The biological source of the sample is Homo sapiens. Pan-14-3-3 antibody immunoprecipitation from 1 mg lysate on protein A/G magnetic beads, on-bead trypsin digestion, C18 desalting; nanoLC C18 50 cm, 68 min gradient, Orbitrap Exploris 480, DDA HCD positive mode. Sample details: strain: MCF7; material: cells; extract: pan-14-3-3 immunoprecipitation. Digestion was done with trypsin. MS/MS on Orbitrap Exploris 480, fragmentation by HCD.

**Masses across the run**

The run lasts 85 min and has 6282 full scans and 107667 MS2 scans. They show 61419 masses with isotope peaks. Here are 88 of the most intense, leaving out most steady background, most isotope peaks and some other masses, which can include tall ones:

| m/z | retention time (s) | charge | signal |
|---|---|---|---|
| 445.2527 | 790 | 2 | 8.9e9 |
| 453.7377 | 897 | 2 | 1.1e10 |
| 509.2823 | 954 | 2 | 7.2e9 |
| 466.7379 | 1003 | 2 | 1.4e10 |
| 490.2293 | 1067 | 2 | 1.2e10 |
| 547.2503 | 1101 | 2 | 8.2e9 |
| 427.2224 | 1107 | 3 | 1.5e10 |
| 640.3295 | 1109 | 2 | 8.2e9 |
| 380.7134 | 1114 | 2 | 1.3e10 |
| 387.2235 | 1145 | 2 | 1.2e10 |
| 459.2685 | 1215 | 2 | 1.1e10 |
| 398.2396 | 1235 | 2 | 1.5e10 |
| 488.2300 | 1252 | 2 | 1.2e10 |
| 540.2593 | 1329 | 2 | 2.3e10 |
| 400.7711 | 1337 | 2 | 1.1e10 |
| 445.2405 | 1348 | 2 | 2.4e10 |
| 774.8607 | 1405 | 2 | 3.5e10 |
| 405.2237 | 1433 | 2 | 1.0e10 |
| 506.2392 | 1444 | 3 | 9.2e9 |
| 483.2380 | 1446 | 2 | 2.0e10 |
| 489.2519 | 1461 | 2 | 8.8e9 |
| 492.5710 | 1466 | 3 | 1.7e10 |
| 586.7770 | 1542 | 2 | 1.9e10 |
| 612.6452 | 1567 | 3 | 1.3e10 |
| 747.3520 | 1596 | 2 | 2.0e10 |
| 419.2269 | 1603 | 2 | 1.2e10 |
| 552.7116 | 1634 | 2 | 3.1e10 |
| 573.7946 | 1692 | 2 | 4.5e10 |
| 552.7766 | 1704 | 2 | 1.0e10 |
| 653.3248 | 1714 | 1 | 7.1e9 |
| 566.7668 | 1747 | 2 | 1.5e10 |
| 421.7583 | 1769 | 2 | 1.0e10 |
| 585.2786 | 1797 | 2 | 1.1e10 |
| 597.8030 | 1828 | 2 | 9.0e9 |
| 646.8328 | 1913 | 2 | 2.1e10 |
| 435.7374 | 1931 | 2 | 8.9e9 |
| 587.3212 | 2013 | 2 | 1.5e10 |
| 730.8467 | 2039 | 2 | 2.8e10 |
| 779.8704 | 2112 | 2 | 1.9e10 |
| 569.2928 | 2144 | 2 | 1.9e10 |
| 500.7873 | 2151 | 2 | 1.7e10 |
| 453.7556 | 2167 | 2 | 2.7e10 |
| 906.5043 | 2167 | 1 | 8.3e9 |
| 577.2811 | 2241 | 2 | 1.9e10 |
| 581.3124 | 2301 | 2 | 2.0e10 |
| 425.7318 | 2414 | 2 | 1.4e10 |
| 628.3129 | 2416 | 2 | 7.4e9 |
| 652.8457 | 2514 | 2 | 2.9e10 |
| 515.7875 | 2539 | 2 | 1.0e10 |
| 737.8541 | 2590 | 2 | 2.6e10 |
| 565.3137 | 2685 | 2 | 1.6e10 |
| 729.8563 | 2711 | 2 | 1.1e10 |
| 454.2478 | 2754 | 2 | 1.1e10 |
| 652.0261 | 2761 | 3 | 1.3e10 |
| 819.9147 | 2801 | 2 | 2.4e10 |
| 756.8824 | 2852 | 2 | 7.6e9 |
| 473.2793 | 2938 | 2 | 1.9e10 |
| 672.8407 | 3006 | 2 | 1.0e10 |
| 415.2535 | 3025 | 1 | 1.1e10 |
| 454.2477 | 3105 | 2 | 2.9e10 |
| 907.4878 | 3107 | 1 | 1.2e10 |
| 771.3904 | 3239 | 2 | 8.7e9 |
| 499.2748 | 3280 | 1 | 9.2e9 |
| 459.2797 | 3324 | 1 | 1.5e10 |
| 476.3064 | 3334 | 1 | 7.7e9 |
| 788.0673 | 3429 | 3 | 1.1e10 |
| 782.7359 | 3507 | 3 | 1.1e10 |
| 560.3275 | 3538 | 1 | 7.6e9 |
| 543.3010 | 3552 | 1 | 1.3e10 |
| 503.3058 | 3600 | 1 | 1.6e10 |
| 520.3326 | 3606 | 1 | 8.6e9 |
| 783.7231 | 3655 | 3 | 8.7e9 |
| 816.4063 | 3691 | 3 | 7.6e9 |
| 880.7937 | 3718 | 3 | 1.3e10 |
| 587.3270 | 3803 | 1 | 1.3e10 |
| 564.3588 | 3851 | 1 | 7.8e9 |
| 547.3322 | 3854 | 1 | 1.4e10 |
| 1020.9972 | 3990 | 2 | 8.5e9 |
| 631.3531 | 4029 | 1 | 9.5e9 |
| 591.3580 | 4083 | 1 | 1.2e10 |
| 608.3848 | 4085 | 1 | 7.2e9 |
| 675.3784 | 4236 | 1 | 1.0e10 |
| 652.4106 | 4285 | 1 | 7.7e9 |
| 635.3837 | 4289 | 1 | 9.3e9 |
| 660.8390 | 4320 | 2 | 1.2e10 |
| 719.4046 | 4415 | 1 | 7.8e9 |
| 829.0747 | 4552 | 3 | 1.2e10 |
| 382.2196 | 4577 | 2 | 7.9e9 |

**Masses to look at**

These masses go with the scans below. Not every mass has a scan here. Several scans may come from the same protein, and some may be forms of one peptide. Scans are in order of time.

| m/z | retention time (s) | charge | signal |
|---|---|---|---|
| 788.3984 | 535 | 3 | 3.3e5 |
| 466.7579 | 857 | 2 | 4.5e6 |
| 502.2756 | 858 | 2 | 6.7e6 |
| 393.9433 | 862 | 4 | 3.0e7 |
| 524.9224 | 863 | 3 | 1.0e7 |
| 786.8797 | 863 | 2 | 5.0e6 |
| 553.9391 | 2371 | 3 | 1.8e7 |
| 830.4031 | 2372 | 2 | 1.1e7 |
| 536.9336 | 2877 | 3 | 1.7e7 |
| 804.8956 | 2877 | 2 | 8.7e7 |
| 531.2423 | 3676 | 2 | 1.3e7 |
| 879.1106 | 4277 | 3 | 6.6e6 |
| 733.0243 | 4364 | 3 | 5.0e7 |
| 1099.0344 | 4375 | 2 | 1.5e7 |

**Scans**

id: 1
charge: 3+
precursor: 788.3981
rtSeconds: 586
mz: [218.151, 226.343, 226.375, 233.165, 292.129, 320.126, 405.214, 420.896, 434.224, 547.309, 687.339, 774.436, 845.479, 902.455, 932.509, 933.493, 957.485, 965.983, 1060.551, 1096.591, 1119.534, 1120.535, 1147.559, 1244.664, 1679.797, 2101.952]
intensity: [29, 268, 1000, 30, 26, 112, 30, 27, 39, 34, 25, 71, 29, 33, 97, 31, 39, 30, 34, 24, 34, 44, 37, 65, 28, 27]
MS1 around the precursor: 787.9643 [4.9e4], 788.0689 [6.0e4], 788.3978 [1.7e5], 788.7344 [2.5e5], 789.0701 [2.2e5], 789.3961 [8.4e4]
Fragment annotation: nothing assigned
Candidate sequences: no peptide assigned

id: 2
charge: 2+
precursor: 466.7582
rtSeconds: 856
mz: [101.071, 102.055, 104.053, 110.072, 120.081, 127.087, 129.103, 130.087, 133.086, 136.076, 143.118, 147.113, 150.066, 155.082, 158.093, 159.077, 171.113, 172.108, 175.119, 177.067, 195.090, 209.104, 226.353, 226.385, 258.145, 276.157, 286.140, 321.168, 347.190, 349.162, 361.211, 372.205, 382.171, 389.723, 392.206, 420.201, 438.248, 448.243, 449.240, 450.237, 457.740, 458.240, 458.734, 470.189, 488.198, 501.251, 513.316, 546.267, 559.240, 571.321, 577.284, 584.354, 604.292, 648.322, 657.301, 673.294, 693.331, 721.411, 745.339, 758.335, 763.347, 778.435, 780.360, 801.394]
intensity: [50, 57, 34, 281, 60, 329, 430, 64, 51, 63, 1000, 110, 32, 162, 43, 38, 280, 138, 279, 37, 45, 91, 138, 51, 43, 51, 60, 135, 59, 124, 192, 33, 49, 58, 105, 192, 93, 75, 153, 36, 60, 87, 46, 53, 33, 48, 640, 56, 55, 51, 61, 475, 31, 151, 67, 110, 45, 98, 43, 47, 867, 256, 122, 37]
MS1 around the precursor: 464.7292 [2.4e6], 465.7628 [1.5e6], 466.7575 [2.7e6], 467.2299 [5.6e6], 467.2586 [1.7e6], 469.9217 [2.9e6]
Fragment annotation: 175.119 -> y1, 513.316 -> y4, 584.354 -> y5, 721.411 -> y6, 361.211 -> y6²⁺, 778.435 -> y7, 389.723 -> y7²⁺, 438.248 -> y8²⁺, 155.082 -> b2, 349.162 -> b4, 420.201 -> b5, 158.093 -> y1-NH3, 127.087 -> a2, 321.168 -> a4, 392.206 -> a5, 458.240 -> parent-NH3²⁺, 101.071 -> immonium Q, 110.072 -> immonium H
Candidate sequences:
1. GPGHAPLQR | 0.99

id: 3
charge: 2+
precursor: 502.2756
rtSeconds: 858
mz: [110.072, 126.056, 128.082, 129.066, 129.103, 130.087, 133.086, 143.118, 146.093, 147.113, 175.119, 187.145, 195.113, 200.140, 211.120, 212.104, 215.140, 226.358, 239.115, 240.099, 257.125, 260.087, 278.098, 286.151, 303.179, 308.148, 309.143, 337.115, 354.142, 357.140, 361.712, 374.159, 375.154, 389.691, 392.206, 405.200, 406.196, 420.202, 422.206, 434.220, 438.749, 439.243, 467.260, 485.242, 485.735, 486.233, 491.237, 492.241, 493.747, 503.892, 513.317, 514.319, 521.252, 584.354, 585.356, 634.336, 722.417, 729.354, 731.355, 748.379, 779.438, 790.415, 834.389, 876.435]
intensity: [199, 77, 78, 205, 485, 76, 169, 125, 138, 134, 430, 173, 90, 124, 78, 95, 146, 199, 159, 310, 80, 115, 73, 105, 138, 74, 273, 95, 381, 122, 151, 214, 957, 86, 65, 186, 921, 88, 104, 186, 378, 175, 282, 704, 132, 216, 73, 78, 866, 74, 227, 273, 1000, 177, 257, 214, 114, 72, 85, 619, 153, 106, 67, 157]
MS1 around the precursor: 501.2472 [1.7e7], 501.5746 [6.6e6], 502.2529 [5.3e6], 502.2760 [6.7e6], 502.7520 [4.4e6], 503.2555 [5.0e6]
Compared with scan 2, this peptide measures about 71.03 Da heavier. The peaks in common include scan 2's y1, y4 and y5. Moved by the same mass: scan 2's b4 to 420.202 (b5 here), b5 to 491.237 (b6 here).
Fragment annotation: 175.119 -> y1, 303.179 -> y2, 513.317 -> y4, 584.354 -> y5, 129.066 -> b2, 420.202 -> b5, 491.237 -> b6, 286.151 -> y2-NH3, 392.206 -> a5, 110.072 -> immonium H
Candidate sequences:
1. AGPGHAPLQR | 0.70
2. anything else | 0.30

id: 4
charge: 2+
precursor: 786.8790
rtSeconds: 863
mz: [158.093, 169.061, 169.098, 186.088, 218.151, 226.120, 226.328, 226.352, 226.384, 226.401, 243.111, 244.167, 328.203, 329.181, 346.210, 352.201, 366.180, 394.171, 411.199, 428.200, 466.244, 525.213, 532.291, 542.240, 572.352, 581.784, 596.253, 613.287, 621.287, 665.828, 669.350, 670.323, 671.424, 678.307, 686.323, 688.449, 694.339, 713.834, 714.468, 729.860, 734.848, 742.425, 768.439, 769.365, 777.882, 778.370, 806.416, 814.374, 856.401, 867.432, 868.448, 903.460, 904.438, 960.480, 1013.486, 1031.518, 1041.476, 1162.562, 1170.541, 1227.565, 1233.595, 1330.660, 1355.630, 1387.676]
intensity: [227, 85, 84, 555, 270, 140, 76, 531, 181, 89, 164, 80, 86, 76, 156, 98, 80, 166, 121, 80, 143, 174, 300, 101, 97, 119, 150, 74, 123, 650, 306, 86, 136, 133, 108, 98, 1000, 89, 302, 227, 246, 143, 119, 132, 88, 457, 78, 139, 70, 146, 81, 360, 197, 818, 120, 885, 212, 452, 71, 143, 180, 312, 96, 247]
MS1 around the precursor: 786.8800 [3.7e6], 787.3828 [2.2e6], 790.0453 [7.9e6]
Fragment annotation: 218.151 -> y2, 346.210 -> y3, 532.291 -> y4, 669.350 -> y5, 806.416 -> y6, 903.460 -> y7, 960.480 -> y8, 1031.518 -> y9, 1162.562 -> y10, 581.784 -> y10²⁺, 1233.595 -> y11, 1330.660 -> y12, 665.828 -> y12²⁺, 1387.676 -> y13, 694.339 -> y13²⁺, 729.860 -> y14²⁺, 186.088 -> b2, 243.111 -> b3, 411.199 -> b5, 542.240 -> b6, 613.287 -> b7, 1041.476 -> b11, 1227.565 -> b12, 1355.630 -> b13, 678.307 -> b13²⁺, 713.834 -> b14²⁺, 329.181 -> y3-NH3, 169.061 -> b2-NH3, 394.171 -> b5-NH3, 525.213 -> b6-NH3, 596.253 -> b7-NH3, 158.093 -> a2, 777.882 -> parent-H2O²⁺, 778.370 -> parent-NH3²⁺, 169.098 -> internal-PA, 226.120 -> internal-AGP, 428.200 -> internal-PAMAG, 686.323 -> internal-PHHWQ
Candidate sequences:
1. NAGPAMAGPHHWQAK | 0.99

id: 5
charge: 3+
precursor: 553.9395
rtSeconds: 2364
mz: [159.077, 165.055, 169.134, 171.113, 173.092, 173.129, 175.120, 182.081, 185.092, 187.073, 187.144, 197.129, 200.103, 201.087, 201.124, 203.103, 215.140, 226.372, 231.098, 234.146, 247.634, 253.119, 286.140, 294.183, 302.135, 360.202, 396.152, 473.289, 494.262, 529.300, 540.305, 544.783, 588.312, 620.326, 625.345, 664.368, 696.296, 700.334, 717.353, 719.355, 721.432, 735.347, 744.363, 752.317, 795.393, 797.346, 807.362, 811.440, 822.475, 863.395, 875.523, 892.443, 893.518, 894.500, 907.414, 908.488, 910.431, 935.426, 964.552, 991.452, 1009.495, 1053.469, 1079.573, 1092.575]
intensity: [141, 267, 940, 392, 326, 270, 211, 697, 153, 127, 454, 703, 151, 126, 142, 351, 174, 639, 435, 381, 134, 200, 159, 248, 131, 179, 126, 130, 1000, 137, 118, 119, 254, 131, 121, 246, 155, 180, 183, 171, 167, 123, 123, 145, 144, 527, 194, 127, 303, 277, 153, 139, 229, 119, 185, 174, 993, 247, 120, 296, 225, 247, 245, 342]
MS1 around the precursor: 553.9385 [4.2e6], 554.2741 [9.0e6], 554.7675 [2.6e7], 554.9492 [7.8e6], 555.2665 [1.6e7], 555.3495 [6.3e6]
Fragment annotation: 234.146 -> y2, 494.262 -> y4, 247.634 -> y4²⁺, 664.368 -> y6, 811.440 -> y7, 908.488 -> y8, 1092.575 -> y10, 744.363 -> y13²⁺, 173.092 -> b2, 302.135 -> b3, 752.317 -> b7, 1053.469 -> b10, 396.152 -> internal-EEH
Candidate sequences:
1. ATEEHPSPFGIPYSK | 0.99
Probably mixed in: TLKGETTTEAVDAATAEKVFK [z=4] - 215.140 -> b2, 294.183 -> y2, 529.300 -> b5, 822.475 -> y7, 964.552 -> y9, 1079.573 -> y10

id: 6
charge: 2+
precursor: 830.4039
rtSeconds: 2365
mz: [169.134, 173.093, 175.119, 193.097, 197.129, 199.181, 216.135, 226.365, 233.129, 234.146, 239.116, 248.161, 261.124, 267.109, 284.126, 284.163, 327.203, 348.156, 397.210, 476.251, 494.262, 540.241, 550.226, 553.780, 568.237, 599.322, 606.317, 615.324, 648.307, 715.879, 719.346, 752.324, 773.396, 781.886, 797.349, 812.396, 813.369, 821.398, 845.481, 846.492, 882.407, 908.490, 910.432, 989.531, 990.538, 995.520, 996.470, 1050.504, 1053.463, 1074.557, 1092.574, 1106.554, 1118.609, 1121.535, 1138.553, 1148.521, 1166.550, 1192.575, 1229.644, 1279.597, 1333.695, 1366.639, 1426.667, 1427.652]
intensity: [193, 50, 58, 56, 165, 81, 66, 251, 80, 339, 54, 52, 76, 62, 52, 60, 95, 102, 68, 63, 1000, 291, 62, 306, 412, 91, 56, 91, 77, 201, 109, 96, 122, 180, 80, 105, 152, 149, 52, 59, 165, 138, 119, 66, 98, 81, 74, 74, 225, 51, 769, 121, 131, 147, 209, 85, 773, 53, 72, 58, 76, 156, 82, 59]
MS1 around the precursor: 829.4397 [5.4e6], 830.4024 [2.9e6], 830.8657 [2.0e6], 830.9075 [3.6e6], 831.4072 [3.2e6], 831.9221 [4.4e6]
Same neutral mass as scan 5, at another charge and at about the same time. The peaks in common include that scan's b2, b7, b10, y2, y4, y8 and y10.
Fragment annotation: 234.146 -> y2, 397.210 -> y3, 494.262 -> y4, 908.490 -> y8, 995.520 -> y9, 1092.574 -> y10, 1229.644 -> y11, 615.324 -> y11²⁺, 173.093 -> b2, 568.237 -> b5, 752.324 -> b7, 1053.463 -> b10, 1166.550 -> b11, 1426.667 -> b13, 216.135 -> y2-H2O, 476.251 -> y4-H2O, 1074.557 -> y10-H2O, 606.317 -> y11-H2O²⁺, 284.126 -> b3-H2O, 550.226 -> b5-H2O, 540.241 -> a5, 1138.553 -> a11, 821.398 -> parent-H2O²⁺, 233.129 -> internal-PY-CO, 239.116 -> internal-EH-CO, 261.124 -> internal-PY, 267.109 -> internal-EH, 348.156 -> internal-PYS, 599.322 -> internal-PSPFGI
Candidate sequences:
1. ATEEHPSPFGIPYSK | 0.99

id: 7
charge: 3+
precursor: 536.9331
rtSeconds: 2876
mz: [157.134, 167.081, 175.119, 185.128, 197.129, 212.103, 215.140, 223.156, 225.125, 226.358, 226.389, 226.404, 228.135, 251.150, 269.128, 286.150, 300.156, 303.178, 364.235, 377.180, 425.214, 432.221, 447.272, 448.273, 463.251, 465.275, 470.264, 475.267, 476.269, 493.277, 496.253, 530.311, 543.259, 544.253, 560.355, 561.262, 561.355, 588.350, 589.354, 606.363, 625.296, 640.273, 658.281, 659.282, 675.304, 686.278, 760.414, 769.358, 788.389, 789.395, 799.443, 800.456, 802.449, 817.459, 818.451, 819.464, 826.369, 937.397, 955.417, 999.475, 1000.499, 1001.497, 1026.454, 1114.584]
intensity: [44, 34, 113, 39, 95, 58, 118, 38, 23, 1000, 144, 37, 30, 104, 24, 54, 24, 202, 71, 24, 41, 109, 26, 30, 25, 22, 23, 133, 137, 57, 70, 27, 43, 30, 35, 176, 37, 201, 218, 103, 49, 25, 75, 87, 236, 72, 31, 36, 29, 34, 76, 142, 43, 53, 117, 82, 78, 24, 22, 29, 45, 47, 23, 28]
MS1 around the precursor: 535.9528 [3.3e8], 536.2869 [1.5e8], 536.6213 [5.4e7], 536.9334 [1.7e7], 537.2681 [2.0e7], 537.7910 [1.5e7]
Fragment annotation: 175.119 -> y1, 425.214 -> y3, 496.253 -> y4, 625.296 -> y5, 769.358 -> y7, 826.369 -> y8, 955.417 -> y9, 1026.454 -> y10, 185.128 -> b2, 470.264 -> b5, 937.397 -> y9-H2O, 561.262 -> y11-H2O²⁺, 157.134 -> a2
Candidate sequences:
1. LAVDALAEGGSEAYSR | 0.90

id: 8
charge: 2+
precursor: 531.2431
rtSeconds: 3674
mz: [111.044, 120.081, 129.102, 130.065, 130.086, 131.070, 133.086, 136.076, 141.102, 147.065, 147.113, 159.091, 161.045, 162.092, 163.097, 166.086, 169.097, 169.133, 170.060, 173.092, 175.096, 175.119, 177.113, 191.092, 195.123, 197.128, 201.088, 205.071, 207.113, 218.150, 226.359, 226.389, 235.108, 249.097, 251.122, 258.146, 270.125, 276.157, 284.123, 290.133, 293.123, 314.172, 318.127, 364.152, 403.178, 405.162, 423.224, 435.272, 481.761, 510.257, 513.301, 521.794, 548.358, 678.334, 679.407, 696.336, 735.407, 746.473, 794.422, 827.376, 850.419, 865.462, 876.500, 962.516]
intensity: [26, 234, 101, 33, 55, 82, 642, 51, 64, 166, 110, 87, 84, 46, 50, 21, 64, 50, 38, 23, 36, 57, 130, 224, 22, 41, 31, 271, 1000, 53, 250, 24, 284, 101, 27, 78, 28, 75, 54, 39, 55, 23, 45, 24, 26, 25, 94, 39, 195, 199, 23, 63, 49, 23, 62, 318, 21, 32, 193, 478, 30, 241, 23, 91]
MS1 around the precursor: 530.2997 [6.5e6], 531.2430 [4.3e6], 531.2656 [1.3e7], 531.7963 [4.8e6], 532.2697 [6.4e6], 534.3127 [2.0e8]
Fragment annotation: 147.113 -> y1, 276.157 -> y2, 423.224 -> y3, 510.257 -> y4, 696.336 -> y5, 827.376 -> y6, 235.108 -> b2, 129.102 -> y1-H2O, 130.086 -> y1-NH3, 258.146 -> y2-H2O, 207.113 -> a2, 290.133 -> internal-MW-CO, 318.127 -> internal-MW, 364.152 -> internal-SFE, 405.162 -> internal-MWS, 120.081 -> immonium F, 159.091 -> immonium W
Candidate sequences:
1. SFMWSFEK | 0.99

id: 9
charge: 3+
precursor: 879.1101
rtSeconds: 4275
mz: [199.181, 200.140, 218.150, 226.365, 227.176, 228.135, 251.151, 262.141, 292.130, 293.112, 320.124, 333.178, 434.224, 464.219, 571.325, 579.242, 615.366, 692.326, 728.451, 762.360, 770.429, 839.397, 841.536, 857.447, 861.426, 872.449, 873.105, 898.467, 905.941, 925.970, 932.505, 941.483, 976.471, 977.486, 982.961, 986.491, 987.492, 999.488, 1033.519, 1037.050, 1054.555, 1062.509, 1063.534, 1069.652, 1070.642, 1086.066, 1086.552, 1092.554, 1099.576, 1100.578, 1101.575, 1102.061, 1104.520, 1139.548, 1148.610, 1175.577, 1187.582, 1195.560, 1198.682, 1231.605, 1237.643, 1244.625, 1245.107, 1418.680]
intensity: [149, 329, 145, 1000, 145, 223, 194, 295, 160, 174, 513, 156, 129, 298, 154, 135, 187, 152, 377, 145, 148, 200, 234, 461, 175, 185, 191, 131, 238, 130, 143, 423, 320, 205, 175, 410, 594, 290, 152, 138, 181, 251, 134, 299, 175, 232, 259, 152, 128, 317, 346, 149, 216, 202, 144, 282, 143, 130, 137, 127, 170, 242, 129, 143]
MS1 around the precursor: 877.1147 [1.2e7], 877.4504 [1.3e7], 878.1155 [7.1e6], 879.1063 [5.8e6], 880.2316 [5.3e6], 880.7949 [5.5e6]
Fragment annotation: 262.141 -> y2, 333.178 -> y3, 464.219 -> y4, 579.242 -> y5, 692.326 -> y6, 839.397 -> y7, 976.471 -> y8, 1104.520 -> y9, 1175.577 -> y10, 615.366 -> b5, 728.451 -> b6, 841.536 -> b7, 1069.652 -> b9, 1198.682 -> b10, 898.467 -> b15²⁺, 1086.066 -> b18²⁺, 1244.625 -> b21²⁺, 857.447 -> parent-CH4SO³⁺, 873.105 -> parent-NH3³⁺
Candidate sequences:
1. RVPVYILLDEM[Oxidation]NAQHFLDMADK selected as M+1 | 0.98

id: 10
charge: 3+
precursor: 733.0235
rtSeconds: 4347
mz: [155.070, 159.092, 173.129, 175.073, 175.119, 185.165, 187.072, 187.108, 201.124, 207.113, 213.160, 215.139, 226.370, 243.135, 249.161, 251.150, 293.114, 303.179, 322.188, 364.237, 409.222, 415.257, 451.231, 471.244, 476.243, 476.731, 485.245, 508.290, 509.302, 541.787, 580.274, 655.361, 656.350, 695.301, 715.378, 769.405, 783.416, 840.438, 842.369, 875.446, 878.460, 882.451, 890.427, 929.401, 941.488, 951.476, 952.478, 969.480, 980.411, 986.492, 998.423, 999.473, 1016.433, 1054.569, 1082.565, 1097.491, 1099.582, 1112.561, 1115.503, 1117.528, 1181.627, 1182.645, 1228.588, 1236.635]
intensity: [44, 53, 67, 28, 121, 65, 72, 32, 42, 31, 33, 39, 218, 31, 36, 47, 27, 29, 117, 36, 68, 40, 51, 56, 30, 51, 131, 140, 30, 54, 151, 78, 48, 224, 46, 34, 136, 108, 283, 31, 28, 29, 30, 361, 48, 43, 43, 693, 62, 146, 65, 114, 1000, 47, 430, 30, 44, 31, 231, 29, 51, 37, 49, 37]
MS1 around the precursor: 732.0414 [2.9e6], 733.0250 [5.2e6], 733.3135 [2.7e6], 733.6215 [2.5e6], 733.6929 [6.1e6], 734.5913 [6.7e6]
Fragment annotation: 175.119 -> y1, 322.188 -> y2, 451.231 -> y3, 580.274 -> y4, 695.301 -> y5, 842.369 -> y6, 929.401 -> y7, 1016.433 -> y8, 1115.503 -> y9, 1228.588 -> y10, 201.124 -> b2, 409.222 -> b4, 508.290 -> b5, 655.361 -> b6, 783.416 -> b7, 840.438 -> b8, 969.480 -> b9, 485.245 -> b9²⁺, 1082.565 -> b10, 541.787 -> b10²⁺, 1181.627 -> b11, 998.423 -> y8-H2O, 1097.491 -> y9-H2O, 951.476 -> b9-H2O, 476.243 -> b9-H2O²⁺, 476.731 -> b9-NH3²⁺, 173.129 -> a2, 941.488 -> a9, 1054.569 -> a10, 175.073 -> internal-SS, 185.165 -> internal-LV-CO, 187.072 -> internal-GE, 187.108 -> internal-VS, 213.160 -> internal-LV, 215.139 -> internal-EL-CO, 243.135 -> internal-EL, 952.478 -> b9-H2O iso1
Candidate sequences:
1. SLAHVFQGELVSSFDEEFR | 0.99

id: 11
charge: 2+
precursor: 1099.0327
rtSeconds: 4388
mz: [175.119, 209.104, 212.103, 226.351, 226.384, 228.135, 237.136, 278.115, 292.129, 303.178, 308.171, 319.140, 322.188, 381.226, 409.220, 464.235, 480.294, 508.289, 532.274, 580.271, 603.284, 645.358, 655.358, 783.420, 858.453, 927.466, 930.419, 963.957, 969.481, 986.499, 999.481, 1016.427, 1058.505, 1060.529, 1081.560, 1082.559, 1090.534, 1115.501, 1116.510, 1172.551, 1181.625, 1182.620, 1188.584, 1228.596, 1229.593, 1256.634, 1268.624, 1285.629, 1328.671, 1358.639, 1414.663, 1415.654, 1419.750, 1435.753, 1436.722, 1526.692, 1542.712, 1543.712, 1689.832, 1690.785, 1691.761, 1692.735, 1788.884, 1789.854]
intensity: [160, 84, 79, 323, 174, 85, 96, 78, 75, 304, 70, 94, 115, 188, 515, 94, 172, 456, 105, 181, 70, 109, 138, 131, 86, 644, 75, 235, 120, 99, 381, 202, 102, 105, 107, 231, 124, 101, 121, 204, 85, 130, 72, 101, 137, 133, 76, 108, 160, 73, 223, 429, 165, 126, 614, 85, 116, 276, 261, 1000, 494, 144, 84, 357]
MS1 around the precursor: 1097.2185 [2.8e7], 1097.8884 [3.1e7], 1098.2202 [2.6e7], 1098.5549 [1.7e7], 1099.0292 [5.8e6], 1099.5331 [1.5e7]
The same neutral mass as scan 10, in a different charge state. Recurring here: that scan's b10, b11, y1, y2, y4, y8, y9 and y10.
Fragment annotation: 175.119 -> y1, 322.188 -> y2, 580.271 -> y4, 1016.427 -> y8, 1115.501 -> y9, 1228.596 -> y10, 1414.663 -> y12, 1542.712 -> y13, 409.220 -> b4, 508.289 -> b5, 655.358 -> b6, 783.420 -> b7, 969.481 -> b9, 1082.559 -> b10, 1181.625 -> b11, 381.226 -> a4, 480.294 -> a5, 308.171 -> internal-AHV, 1116.510 -> y9 iso1, 1229.593 -> y10 iso1
Candidate sequences:
1. SLAHVFQGELVSSFDEEFR | 0.99

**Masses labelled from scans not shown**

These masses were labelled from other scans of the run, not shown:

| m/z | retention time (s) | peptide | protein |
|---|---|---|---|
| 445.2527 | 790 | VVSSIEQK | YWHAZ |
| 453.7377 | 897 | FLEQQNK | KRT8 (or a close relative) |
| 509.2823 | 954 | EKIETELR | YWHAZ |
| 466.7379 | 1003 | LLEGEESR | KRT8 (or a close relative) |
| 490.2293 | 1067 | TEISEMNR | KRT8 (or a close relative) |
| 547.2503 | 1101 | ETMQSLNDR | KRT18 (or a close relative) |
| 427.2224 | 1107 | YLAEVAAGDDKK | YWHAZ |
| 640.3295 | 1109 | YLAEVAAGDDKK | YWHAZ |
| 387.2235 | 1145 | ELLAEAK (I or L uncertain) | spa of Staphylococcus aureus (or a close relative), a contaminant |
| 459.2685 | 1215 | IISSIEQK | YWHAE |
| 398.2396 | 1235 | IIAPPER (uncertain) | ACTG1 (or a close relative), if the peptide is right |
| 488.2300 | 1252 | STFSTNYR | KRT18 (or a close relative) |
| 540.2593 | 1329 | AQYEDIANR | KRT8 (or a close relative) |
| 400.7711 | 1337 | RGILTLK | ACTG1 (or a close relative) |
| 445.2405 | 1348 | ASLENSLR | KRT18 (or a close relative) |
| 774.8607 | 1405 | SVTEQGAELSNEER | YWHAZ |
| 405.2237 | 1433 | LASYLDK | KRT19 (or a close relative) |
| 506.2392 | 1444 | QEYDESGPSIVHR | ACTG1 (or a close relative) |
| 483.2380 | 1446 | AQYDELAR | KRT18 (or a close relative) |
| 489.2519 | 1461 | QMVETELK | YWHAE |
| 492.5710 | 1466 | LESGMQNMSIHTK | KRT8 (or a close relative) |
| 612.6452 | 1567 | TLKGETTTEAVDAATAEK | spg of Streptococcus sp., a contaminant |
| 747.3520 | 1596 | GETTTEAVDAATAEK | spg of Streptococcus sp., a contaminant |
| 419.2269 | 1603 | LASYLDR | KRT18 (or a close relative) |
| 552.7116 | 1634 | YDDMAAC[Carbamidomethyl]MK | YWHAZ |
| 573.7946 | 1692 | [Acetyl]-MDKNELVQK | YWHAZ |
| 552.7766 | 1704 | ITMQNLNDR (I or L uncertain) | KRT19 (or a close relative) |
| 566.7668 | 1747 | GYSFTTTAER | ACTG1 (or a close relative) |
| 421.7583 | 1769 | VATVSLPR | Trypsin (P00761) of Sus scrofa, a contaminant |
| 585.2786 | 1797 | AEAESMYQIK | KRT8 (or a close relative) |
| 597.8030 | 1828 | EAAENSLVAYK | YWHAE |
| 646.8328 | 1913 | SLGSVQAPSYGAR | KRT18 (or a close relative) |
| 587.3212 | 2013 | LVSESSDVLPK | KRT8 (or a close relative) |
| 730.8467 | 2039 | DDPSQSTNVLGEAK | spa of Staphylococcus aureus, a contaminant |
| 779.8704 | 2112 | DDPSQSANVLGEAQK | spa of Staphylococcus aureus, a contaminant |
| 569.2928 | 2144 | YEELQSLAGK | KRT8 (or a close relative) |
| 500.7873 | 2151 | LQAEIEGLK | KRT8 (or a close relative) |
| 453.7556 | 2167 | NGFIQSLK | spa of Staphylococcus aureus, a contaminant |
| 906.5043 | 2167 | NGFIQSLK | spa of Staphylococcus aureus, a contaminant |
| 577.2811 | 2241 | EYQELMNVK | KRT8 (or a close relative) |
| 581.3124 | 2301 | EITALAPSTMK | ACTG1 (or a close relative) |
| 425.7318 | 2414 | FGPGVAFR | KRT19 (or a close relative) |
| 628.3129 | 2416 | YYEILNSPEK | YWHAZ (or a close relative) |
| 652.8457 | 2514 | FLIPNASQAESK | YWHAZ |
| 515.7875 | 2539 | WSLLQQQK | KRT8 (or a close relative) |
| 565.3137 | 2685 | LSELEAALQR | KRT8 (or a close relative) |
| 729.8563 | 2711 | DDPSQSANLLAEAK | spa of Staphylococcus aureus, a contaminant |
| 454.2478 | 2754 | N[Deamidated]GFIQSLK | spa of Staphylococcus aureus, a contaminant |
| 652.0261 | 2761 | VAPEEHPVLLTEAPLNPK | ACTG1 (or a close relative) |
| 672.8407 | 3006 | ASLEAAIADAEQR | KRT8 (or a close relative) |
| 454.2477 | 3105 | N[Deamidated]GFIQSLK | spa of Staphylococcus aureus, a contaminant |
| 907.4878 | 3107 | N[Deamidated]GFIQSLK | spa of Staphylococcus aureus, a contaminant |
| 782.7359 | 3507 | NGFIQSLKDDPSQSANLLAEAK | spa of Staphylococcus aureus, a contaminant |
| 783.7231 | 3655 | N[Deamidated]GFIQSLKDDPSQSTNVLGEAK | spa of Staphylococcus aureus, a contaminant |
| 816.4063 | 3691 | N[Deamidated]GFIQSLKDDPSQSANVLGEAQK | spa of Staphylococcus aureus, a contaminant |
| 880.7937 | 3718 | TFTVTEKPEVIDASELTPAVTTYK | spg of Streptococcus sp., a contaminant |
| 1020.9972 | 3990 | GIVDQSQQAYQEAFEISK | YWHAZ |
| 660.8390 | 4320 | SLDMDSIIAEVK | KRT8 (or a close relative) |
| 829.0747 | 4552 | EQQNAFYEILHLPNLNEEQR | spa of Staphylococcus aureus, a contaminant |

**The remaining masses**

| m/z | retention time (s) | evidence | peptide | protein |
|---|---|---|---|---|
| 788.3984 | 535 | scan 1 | no label | - |
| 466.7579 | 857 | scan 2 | GPGHAPLQR | FAM83G |
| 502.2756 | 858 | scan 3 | AGPGHAPLQR (uncertain) | FAM83G, if the peptide is right |
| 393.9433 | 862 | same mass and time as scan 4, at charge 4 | NAGPAMAGPHHWQAK | FAM83G |
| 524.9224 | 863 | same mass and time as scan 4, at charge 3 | NAGPAMAGPHHWQAK | FAM83G |
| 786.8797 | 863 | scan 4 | NAGPAMAGPHHWQAK | FAM83G |
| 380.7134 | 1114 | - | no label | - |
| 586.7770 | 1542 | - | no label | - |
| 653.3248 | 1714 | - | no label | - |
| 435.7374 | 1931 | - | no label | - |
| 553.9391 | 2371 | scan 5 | ATEEHPSPFGIPYSK | FAM83G |
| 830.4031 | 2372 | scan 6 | ATEEHPSPFGIPYSK | FAM83G |
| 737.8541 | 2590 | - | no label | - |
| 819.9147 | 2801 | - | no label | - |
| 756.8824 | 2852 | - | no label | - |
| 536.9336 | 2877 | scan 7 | LAVDALAEGGSEAYSR | FAM83H |
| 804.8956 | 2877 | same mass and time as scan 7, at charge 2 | LAVDALAEGGSEAYSR | FAM83H |
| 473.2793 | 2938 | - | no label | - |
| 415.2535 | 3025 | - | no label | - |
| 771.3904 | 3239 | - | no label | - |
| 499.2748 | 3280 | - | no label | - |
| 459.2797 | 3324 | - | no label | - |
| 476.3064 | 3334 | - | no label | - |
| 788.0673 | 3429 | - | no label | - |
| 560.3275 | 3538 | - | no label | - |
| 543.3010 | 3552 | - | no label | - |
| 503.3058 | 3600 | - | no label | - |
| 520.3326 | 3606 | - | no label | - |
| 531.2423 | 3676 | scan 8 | SFMWSFEK | FAM83H |
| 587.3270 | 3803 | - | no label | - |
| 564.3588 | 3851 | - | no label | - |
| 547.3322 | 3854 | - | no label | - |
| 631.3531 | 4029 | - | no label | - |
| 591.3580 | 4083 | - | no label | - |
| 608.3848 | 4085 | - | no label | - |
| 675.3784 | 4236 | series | probably a PEG-type polymer or detergent, one of a series 44.026 Da apart in neutral mass | - |
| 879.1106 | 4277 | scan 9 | RVPVYILLDEM[Oxidation]NAQHFLDMADK selected as M+1 | FAM83H |
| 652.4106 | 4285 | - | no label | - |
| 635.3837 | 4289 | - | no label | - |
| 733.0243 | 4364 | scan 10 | SLAHVFQGELVSSFDEEFR | FAM83H |
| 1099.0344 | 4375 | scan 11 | SLAHVFQGELVSSFDEEFR | FAM83H |
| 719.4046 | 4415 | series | probably a PEG-type polymer or detergent, one of a series 44.026 Da apart in neutral mass | - |
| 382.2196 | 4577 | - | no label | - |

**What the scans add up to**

- Scans 2, 4, 5 and 6: 3 peptides of Protein FAM83G (FAM83G, A6ND36). These scans cover residues 548-556, 733-747 and 775-789 of its 823 residues. Scan 3 may belong here too.
- Scans 7, 8, 9, 10 and 11: 4 peptides of Protein FAM83H (FAM83H, Q6ZRV2). These scans cover residues 30-45, 174-195, 246-253 and 257-275 of its 1179 residues.